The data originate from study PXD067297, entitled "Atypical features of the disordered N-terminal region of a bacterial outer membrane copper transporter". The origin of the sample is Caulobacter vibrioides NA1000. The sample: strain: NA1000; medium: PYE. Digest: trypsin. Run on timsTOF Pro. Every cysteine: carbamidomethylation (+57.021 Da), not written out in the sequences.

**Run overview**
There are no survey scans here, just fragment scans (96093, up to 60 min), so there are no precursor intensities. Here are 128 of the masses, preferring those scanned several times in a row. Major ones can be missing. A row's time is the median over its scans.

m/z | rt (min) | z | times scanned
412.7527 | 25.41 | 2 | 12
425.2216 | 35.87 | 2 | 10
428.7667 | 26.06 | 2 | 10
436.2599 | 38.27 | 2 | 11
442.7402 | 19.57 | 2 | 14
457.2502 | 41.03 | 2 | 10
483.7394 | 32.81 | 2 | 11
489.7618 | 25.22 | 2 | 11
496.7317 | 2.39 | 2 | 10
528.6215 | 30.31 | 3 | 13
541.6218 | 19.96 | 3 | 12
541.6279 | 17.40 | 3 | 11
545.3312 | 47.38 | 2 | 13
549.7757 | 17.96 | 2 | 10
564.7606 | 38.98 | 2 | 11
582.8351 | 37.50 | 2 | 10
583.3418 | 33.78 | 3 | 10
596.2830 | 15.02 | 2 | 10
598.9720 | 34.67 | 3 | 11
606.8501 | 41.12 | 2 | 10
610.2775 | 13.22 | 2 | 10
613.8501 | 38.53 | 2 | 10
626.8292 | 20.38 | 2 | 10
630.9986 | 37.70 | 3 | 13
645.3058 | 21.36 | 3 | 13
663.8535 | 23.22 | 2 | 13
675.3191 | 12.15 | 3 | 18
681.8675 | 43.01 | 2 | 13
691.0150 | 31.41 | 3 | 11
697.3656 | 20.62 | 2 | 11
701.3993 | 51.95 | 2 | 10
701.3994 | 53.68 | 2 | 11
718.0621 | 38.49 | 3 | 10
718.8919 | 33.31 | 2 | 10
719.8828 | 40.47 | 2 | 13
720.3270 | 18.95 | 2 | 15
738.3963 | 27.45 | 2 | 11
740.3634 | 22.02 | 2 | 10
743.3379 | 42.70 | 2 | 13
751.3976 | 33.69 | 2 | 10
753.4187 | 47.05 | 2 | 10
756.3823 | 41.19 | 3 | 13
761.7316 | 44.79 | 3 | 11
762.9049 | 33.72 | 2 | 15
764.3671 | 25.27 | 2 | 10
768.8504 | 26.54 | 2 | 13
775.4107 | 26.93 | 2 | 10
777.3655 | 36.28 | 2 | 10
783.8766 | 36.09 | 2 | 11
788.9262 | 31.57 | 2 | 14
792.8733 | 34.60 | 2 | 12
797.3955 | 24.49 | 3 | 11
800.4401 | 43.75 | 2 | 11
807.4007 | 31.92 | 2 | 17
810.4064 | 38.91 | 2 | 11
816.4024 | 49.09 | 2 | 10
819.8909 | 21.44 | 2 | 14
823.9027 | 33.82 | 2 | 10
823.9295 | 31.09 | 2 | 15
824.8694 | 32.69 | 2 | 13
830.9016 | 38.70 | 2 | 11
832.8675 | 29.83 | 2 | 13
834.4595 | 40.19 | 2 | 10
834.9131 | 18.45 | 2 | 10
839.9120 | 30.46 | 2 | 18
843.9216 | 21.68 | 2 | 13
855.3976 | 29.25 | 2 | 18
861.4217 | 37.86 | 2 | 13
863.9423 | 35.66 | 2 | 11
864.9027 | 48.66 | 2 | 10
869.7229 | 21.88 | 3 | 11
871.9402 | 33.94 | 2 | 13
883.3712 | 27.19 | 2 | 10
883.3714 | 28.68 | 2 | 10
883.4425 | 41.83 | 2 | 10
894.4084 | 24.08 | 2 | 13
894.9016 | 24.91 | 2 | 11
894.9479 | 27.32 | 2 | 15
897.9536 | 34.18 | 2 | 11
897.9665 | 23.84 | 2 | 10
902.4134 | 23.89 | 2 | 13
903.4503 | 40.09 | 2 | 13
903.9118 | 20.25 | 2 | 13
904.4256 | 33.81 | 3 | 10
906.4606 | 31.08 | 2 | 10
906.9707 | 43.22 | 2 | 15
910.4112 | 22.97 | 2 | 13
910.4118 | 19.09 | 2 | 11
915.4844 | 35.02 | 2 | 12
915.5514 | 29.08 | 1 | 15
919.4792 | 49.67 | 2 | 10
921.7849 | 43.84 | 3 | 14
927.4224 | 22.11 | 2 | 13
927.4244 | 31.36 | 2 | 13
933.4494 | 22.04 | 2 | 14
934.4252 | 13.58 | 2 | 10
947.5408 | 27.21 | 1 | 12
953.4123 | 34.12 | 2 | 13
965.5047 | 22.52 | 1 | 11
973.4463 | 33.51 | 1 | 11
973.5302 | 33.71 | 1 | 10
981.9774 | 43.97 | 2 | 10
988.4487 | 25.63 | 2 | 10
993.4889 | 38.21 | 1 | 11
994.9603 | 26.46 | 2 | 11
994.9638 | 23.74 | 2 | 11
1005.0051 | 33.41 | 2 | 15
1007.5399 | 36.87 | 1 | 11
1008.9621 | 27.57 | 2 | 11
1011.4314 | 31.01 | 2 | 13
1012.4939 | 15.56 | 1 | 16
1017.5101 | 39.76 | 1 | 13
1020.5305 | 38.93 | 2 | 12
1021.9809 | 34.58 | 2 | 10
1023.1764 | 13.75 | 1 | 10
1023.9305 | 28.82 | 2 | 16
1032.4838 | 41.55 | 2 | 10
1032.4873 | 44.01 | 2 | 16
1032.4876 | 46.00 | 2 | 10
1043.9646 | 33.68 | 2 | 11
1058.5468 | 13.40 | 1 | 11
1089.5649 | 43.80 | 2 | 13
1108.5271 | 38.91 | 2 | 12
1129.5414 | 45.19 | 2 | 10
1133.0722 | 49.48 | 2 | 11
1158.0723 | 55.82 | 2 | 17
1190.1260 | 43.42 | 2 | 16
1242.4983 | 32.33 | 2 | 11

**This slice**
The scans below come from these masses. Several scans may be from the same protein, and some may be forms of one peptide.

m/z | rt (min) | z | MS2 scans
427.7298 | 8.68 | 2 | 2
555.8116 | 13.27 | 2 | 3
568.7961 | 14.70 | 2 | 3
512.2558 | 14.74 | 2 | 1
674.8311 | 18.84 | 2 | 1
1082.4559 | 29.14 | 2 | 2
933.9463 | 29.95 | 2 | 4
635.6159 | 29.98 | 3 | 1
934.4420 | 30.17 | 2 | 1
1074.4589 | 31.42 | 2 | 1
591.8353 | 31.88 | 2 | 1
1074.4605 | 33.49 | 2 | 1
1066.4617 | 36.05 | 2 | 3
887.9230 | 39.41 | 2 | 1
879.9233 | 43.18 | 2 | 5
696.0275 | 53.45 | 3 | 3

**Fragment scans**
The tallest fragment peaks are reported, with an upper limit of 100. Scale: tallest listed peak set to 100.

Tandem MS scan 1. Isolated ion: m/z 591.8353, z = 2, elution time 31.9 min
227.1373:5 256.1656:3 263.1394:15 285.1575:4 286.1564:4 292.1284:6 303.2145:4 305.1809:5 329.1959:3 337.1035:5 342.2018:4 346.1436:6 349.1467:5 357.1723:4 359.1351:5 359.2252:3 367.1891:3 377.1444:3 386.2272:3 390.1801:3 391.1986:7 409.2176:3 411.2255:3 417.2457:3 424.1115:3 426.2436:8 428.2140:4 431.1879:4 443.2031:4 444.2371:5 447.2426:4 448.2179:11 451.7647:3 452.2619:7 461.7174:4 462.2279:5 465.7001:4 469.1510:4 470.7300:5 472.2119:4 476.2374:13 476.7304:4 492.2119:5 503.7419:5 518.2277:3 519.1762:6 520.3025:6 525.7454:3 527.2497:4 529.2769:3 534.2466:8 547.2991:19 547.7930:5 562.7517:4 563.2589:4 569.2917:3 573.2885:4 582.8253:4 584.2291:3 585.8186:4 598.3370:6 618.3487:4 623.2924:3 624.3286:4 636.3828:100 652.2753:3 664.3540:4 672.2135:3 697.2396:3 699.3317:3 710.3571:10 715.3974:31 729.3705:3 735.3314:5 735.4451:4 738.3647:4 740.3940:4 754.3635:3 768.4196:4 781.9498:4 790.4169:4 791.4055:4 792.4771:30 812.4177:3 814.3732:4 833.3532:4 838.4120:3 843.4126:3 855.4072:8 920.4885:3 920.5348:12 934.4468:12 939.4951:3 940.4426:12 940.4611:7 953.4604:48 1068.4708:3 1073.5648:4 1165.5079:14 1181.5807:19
Annotation: 329.1959 [y3], 426.2436 [y4], 636.3828 [y6], 735.4451 [y7], 792.4771 [y8], 920.5348 [y9], 263.1394 [b2], 391.1986 [b3], 448.2179 [b4], 409.2176 [y4-NH3], 452.2619 [y9-NH3++], 431.1879 [b4-NH3], 529.2769 [b5-H2O], 740.3940 [b7-NH3], 582.8253 [prec-H2O++], 285.1575 [int QGV]
Best hit: VYQGVPLPGPR
Confidence: near certain
Protein: Dioxygenase (CCNA_00815, A0A0H3C6L9)

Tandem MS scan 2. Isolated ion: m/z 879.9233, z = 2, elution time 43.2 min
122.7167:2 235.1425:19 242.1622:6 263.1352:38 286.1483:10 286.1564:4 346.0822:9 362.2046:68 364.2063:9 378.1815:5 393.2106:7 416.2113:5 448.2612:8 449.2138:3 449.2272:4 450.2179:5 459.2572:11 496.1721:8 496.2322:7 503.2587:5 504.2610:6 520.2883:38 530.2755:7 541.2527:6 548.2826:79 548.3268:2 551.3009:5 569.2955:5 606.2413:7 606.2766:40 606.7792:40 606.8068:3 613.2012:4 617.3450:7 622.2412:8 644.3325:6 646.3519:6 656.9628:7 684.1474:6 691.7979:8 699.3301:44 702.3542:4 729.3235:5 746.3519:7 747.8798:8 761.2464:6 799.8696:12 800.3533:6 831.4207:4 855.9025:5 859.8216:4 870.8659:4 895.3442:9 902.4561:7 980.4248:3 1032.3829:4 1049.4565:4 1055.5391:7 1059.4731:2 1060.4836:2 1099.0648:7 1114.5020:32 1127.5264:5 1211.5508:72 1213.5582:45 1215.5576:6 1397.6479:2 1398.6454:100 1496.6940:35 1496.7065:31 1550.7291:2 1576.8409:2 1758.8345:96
Annotation: 448.2612 [y4], 1114.5020 [y10], 1211.5508 [y11], 606.2766 [y11++], 1397.6479 [y12], 699.3301 [y12++], 1496.7065 [y13], 263.1352 [b2], 362.2046 [b3], 548.2826 [b4], 702.3542 [b6], 530.2755 [b4-H2O], 235.1425 [a2], 520.2883 [a4], 1758.8345 [prec], 286.1564 [int VW], 606.7792 [y11++ 13C]
Best hit: YVVWPGQACSYMIGK
Confidence: very likely
Protein: Conserved hypothetical cytosolic protein (CCNA_01139, A0A0H3C6K4)

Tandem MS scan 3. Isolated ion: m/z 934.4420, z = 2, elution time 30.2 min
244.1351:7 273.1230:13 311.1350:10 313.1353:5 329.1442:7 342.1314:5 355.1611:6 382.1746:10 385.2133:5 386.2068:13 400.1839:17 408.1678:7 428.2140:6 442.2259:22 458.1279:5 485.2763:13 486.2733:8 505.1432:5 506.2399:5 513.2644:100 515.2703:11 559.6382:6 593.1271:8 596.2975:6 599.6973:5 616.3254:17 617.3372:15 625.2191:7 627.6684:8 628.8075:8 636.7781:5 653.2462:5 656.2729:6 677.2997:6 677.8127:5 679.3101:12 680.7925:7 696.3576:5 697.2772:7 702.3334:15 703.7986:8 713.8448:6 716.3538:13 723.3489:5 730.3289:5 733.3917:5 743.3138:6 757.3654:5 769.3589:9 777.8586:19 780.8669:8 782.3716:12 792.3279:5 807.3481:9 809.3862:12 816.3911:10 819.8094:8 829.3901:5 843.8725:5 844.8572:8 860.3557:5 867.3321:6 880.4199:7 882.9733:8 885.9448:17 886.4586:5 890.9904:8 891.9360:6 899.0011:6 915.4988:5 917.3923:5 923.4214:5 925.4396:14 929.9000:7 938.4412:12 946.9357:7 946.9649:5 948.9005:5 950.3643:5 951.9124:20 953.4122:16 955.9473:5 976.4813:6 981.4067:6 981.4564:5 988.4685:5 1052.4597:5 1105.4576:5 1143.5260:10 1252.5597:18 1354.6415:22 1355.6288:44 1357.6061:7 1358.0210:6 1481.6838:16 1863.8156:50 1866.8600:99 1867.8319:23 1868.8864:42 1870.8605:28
Annotation: -
Best hit: no peptide assigned

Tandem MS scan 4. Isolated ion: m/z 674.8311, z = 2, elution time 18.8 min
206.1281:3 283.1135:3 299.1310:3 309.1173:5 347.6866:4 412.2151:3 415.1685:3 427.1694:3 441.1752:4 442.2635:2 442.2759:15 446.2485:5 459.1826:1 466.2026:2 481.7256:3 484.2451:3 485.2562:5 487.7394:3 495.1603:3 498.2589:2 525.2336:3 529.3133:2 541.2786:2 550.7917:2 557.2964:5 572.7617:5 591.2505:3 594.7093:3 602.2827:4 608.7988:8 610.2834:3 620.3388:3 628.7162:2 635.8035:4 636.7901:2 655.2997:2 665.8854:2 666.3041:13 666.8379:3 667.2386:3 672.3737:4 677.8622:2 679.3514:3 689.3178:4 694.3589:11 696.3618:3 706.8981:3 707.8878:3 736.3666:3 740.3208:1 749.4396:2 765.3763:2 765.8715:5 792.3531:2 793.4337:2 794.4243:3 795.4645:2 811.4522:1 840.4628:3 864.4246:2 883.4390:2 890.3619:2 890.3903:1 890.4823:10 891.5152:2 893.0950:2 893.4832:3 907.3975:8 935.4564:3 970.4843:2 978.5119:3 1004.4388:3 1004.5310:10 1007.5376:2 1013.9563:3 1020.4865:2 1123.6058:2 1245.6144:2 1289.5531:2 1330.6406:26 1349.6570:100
Annotation: 442.2759 [y4], 557.2964 [y5], 694.3589 [y6], 347.6866 [y6++], 793.4337 [y7], 890.4823 [y8], 1004.5310 [y9], 459.1826 [b4], 655.2997 [b6], 792.3531 [b7], 907.3975 [b8], 1004.4388 [b9], 608.7988 [y11-H2O++], 441.1752 [b4-H2O], 890.3619 [b8-NH3]
Best hit: NTENPVHDPIGR
Confidence: likely
Next best: NTENPVHDPLGR (long shot)
I/L variants: identical fragment masses.
Protein: Dioxygenase (CCNA_00815, A0A0H3C6L9)

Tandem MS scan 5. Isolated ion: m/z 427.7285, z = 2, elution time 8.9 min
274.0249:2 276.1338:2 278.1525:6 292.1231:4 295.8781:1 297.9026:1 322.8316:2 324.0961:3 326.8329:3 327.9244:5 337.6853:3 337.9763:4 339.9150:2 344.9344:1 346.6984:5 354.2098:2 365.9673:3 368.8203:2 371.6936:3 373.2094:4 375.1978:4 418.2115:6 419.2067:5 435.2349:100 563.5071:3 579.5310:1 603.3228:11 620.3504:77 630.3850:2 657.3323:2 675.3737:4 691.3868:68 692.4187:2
Annotation: 435.2349 [y3], 620.3504 [y5], 691.3868 [y6], 418.2115 [y3-NH3], 603.3228 [y5-NH3], 337.6853 [y6-NH3++]
Best hit: YAGKPYR
Confidence: very likely
Protein: Dioxygenase (CCNA_00815, A0A0H3C6L9)

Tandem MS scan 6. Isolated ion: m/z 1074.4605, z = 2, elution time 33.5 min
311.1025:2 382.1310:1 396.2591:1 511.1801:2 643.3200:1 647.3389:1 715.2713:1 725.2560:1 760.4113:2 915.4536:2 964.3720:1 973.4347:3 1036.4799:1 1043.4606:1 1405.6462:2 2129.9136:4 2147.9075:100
Annotation: 760.4113 [y6], 311.1025 [b2], 511.1801 [b4], 725.2560 [b6-H2O]
Best hit: YM[Oxidation]AETMGDEESGAITEIER
Confidence: very likely
Protein: Conserved hypothetical cytosolic protein (CCNA_01139, A0A0H3C6K4)

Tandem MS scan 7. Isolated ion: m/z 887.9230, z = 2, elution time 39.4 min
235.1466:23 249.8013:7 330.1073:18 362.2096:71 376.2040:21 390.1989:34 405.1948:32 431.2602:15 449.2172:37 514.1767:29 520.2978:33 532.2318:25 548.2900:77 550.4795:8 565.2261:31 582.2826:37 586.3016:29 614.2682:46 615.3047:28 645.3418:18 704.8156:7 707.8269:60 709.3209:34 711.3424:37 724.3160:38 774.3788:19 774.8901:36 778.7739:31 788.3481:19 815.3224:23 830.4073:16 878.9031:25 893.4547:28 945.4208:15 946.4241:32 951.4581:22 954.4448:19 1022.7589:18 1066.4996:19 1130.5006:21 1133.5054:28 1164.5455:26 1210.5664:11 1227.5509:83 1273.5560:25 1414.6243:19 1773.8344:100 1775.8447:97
Against scan 2, the neutral mass is about 16.00 Da heavier. Recurring here: that scan's b3 and b4. Moved by the same mass: scan 2's y10 to 1130.5006, y11 to 1227.5509.
Annotation: 945.4208 [y8], 1130.5006 [y10], 1227.5509 [y11], 362.2096 [b3], 548.2900 [b4], 645.3418 [b5], 1066.4996 [y10-CH4SO], 235.1466 [a2], 878.9031 [prec-H2O++]
Best hit: YVVWPGQACSYM[Oxidation]IGK
Confidence: very likely
Protein: Conserved hypothetical cytosolic protein (CCNA_01139, A0A0H3C6K4)

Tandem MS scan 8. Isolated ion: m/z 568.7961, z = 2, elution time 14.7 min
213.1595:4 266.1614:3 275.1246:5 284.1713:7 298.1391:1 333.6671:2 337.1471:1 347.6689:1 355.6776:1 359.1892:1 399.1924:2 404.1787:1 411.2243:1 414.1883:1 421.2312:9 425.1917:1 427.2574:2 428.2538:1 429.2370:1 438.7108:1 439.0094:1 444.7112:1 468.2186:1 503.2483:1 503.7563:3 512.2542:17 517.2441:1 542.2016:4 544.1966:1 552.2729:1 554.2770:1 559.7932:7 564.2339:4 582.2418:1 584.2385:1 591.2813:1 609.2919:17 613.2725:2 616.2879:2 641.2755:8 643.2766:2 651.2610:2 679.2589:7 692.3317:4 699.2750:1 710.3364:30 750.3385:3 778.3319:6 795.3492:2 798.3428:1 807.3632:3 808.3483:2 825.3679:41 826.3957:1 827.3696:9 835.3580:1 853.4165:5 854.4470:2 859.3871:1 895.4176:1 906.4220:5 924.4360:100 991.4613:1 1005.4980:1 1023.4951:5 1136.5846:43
Annotation: 284.1713 [y2], 421.2312 [y3], 552.2729 [y4], 609.2919 [y5], 710.3364 [y6], 355.6776 [y6++], 825.3679 [y7], 924.4360 [y8], 1023.4951 [y9], 512.2542 [y9++], 213.1595 [b2], 427.2574 [b4], 853.4165 [b8], 266.1614 [y2-H2O], 692.3317 [y6-H2O], 807.3632 [y7-H2O], 808.3483 [y7-NH3], 404.1787 [y7-H2O++], 906.4220 [y8-H2O], 1005.4980 [y9-H2O], 503.2483 [y9-H2O++], 559.7932 [prec-H2O++], 1136.5846 [prec], 275.1246 [int HH]
Best hit: LVVDTGMHHK
Confidence: near certain
Protein: Conserved hypothetical cytosolic protein (CCNA_01139, A0A0H3C6K4)

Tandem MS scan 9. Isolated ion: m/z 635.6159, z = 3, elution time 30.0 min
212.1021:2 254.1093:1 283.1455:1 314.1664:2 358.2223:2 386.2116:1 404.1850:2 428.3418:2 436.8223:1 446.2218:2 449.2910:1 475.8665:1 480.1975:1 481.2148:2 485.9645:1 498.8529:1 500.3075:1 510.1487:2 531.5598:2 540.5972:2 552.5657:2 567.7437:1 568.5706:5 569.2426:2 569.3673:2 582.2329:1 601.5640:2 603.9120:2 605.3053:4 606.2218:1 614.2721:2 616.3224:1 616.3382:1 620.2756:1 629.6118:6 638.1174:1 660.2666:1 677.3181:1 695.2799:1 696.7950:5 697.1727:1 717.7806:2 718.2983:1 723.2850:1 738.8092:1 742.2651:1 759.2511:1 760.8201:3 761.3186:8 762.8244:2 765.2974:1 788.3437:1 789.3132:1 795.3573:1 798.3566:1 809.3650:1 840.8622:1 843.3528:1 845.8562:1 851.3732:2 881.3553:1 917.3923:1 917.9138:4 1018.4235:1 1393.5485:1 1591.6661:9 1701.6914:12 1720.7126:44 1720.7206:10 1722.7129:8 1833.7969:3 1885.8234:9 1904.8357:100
Annotation: -
Best hit: no reliable match

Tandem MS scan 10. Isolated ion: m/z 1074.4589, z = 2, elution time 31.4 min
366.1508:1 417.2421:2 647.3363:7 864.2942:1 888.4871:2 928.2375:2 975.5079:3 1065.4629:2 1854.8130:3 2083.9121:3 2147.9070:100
Annotation: 417.2421 [y3], 647.3363 [y5], 888.4871 [y8], 975.5079 [y9], 366.1508 [b3], 1065.4629 [prec-H2O++], 2147.9070 [prec]
Best hit: YMAETM[Oxidation]GDEESGAITEIER
Confidence: very likely
Next best: YM[Oxidation]AETMGDEESGAITEIER (long shot)
The fragments leave the site open.
Protein: Conserved hypothetical cytosolic protein (CCNA_01139, A0A0H3C6K4)

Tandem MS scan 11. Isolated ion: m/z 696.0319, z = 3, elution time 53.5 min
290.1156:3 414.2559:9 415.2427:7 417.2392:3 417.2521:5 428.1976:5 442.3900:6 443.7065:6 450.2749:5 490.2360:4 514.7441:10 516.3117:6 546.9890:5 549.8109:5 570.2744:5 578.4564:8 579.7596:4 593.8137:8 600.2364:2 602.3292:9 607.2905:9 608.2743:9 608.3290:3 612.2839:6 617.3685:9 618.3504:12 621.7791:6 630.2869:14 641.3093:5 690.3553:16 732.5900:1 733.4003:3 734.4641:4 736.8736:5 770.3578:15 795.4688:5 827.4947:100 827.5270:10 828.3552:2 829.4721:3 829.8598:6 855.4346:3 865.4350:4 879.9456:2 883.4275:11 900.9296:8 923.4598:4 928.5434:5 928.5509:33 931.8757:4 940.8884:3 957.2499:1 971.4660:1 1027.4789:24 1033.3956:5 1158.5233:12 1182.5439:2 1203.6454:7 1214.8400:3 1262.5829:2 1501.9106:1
Annotation: 417.2392 [y3], 516.3117 [y4], 617.3685 [y5], 827.4947 [y7], 414.2559 [y7++], 928.5434 [y8], 1203.6454 [y11], 602.3292 [y11++], 600.2364 [b5], 770.3578 [b7], 883.4275 [b8], 1027.4789 [b10], 1158.5233 [b11], 579.7596 [b11++], 630.2869 [b12++], 549.8109 [y10-H2O++], 593.8137 [y11-NH3++], 865.4350 [b8-H2O], 855.4346 [a8], 690.3553 [prec-NH3+++], 290.1156 [int GMT]
Best hit: EFHDAGLLSGMTPLTVLER
Confidence: very likely
Protein: Conserved hypothetical cytosolic protein (CCNA_01139, A0A0H3C6K4)

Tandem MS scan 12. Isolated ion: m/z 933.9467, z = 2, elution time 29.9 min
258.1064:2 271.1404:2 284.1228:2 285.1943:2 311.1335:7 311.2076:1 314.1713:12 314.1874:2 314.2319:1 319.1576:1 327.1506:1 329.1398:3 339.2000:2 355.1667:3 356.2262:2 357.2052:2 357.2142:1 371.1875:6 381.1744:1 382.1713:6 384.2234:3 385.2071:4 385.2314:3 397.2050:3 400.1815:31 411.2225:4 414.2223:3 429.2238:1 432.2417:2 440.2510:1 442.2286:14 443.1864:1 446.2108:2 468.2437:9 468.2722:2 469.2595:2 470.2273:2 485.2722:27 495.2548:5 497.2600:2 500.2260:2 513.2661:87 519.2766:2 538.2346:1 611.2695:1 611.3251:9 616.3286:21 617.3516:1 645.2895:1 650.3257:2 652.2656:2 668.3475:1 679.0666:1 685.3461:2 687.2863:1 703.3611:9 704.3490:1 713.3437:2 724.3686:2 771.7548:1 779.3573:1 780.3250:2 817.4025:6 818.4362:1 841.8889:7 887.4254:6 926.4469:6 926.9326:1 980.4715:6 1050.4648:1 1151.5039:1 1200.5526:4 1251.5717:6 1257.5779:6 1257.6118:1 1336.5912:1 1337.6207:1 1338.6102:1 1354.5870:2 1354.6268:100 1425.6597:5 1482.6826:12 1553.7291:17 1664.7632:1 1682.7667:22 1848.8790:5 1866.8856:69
Annotation: 319.1576 [y3], 432.2417 [y4], 519.2766 [y5], 616.3286 [y6], 703.3611 [y7], 817.4025 [y8], 980.4715 [y9], 1200.5526 [y11], 1257.5779 [y12], 1354.6268 [y13], 1425.6597 [y14], 713.3437 [y14++], 1482.6826 [y15], 1553.7291 [y16], 1682.7667 [y17], 841.8889 [y17++], 314.1713 [b3], 385.2071 [b4], 442.2286 [b5], 513.2661 [b6], 724.3686 [b9], 887.4254 [b10], 1251.5717 [b13], 685.3461 [y7-H2O], 1337.6207 [y13-NH3], 1664.7632 [y17-H2O], 495.2548 [b6-H2O], 357.2142 [a4], 485.2722 [a6], 1866.8856 [prec], 258.1064 [int EAG], 470.2273 [int PSLDG]
Best hit: AIEAGAPGGYYNSPSLDGK
Confidence: near certain
Protein: Conserved hypothetical cytosolic protein (CCNA_01139, A0A0H3C6K4)

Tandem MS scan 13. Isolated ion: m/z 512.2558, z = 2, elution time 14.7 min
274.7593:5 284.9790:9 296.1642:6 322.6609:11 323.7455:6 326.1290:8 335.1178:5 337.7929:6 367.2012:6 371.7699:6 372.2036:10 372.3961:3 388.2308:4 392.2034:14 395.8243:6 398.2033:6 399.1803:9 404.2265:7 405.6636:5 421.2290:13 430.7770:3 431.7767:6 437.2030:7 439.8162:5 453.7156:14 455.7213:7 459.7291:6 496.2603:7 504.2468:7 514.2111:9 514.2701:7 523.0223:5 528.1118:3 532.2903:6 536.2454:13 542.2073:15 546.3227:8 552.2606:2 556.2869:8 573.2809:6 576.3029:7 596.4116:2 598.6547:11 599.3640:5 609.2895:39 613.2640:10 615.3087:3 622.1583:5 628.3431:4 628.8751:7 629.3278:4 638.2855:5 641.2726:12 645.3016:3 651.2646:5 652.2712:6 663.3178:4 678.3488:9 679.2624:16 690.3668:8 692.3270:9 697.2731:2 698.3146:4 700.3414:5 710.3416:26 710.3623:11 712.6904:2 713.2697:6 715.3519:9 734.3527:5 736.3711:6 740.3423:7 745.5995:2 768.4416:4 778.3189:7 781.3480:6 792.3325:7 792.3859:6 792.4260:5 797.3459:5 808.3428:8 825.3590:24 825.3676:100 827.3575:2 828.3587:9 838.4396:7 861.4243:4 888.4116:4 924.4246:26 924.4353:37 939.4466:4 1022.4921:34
Against scan 8, the neutral mass is about 113.08 Da lighter. Recurring here: scan 8's y3, y4, y5, y6, y7 and y8. Moved by the same mass: that scan's b8 to 740.3423 (b7 here).
Annotation: 421.2290 [y3], 552.2606 [y4], 609.2895 [y5], 710.3416 [y6], 825.3676 [y7], 924.4353 [y8], 740.3423 [b7], 692.3270 [y6-H2O], 808.3428 [y7-NH3], 453.7156 [y8-H2O++], 296.1642 [b3-H2O], 326.1290 [int GMH]
Best hit: VVDTGMHHK
Confidence: near certain
Protein: Conserved hypothetical cytosolic protein (CCNA_01139, A0A0H3C6K4)

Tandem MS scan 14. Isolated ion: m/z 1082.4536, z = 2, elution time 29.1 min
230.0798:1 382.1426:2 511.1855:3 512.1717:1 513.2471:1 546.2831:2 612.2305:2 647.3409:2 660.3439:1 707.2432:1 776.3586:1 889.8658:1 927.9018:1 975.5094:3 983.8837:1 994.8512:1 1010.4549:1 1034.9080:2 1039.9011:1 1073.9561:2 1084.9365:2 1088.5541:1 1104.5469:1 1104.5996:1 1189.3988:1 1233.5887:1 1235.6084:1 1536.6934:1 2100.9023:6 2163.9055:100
Relative to scan 10, this peptide measures about 15.99 Da heavier. The peaks in common include scan 10's y5 and y9. Shifted by that mass: that scan's b3 to 382.1426.
Annotation: 546.2831 [y4], 647.3409 [y5], 975.5094 [y9], 1104.5469 [y10], 1233.5887 [y11], 382.1426 [b3], 511.1855 [b4], 612.2305 [b5], 1189.3988 [b10], 1073.9561 [prec-NH3++], 2163.9055 [prec]
Best hit: YM[Oxidation]AETM[Oxidation]GDEESGAITEIER
Confidence: very likely
Protein: Conserved hypothetical cytosolic protein (CCNA_01139, A0A0H3C6K4)

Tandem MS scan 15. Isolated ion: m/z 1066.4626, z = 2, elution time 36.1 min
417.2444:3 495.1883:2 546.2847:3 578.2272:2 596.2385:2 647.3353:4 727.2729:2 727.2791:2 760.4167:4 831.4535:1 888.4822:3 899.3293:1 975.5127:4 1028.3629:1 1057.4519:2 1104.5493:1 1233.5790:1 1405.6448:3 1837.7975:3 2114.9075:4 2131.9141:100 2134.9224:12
Relative to scan 10, this peptide measures about 15.99 Da lighter. The peaks in common include scan 10's y3, y5, y8 and y9.
Annotation: 417.2444 [y3], 546.2847 [y4], 647.3353 [y5], 760.4167 [y6], 831.4535 [y7], 888.4822 [y8], 975.5127 [y9], 1104.5493 [y10], 1233.5790 [y11], 1405.6448 [y13], 1837.7975 [y17], 495.1883 [b4], 596.2385 [b5], 727.2791 [b6], 899.3293 [b8], 1028.3629 [b9], 578.2272 [b5-H2O], 1057.4519 [prec-H2O++], 2131.9141 [prec]
Best hit: YMAETMGDEESGAITEIER
Confidence: near certain
Protein: Conserved hypothetical cytosolic protein (CCNA_01139, A0A0H3C6K4)

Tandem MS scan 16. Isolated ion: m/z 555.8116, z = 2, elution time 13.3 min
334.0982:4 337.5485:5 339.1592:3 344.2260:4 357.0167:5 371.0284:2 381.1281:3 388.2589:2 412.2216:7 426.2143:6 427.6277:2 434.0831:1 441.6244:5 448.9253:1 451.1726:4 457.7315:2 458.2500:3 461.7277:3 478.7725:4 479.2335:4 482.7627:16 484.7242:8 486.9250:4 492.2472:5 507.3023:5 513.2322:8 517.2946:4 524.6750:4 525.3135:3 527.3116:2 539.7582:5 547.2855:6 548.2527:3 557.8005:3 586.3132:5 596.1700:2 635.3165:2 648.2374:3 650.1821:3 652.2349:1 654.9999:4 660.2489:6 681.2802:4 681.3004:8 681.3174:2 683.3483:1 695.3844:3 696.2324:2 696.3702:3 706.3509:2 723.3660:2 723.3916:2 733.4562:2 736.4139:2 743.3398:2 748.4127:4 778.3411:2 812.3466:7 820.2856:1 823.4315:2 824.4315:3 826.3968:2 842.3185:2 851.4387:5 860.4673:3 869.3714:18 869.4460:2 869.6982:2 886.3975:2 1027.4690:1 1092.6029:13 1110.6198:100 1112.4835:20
Annotation: 388.2589 [y4], 525.3135 [y5], 458.2500 [b4], 586.3132 [b6], 723.3660 [b7], 851.4387 [b9], 426.2143 [b9++], 482.7627 [b10++], 706.3509 [b7-NH3], 823.4315 [a9], 1110.6198 [prec]
Best hit: RPGFGAHGALK
Confidence: very likely
Protein: Dioxygenase (CCNA_00815, A0A0H3C6L9)

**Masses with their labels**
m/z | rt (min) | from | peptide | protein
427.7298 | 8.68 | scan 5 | YAGKPYR | Dioxygenase (A0A0H3C6L9)
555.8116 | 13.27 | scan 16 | RPGFGAHGALK | Dioxygenase (A0A0H3C6L9)
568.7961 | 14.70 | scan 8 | LVVDTGMHHK | Conserved hypothetical cytosolic protein (A0A0H3C6K4)
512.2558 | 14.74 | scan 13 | VVDTGMHHK | Conserved hypothetical cytosolic protein (A0A0H3C6K4)
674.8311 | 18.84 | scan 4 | NTENPVHDPIGR (I or L uncertain) | Dioxygenase (A0A0H3C6L9)
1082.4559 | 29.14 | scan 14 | YM[Oxidation]AETM[Oxidation]GDEESGAITEIER | Conserved hypothetical cytosolic protein (A0A0H3C6K4)
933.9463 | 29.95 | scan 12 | AIEAGAPGGYYNSPSLDGK | Conserved hypothetical cytosolic protein (A0A0H3C6K4)
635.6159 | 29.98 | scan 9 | unknown | -
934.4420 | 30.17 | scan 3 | unknown | -
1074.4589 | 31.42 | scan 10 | YMAETM[Oxidation]GDEESGAITEIER (site uncertain) | Conserved hypothetical cytosolic protein (A0A0H3C6K4)
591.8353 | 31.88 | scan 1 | VYQGVPLPGPR | Dioxygenase (A0A0H3C6L9)
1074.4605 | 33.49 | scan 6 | YM[Oxidation]AETMGDEESGAITEIER | Conserved hypothetical cytosolic protein (A0A0H3C6K4)
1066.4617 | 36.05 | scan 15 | YMAETMGDEESGAITEIER | Conserved hypothetical cytosolic protein (A0A0H3C6K4)
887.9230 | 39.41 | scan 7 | YVVWPGQACSYM[Oxidation]IGK | Conserved hypothetical cytosolic protein (A0A0H3C6K4)
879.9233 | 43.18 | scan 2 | YVVWPGQACSYMIGK | Conserved hypothetical cytosolic protein (A0A0H3C6K4)
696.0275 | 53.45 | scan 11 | EFHDAGLLSGMTPLTVLER | Conserved hypothetical cytosolic protein (A0A0H3C6K4)

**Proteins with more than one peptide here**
- Scans 1, 4, 5 and 16: 4 peptides of Dioxygenase (CCNA_00815, A0A0H3C6L9). These scans cover residues 55-66, 121-131, 215-225 and 370-376 of its 483 residues.
- Scans 2, 6, 7, 8, 10, 11, 12, 13, 14 and 15: 6 peptides of Conserved hypothetical cytosolic protein (CCNA_01139, A0A0H3C6K4). These scans cover residues 388-406, 502-511, 521-554 and 576-594 of its 607 residues.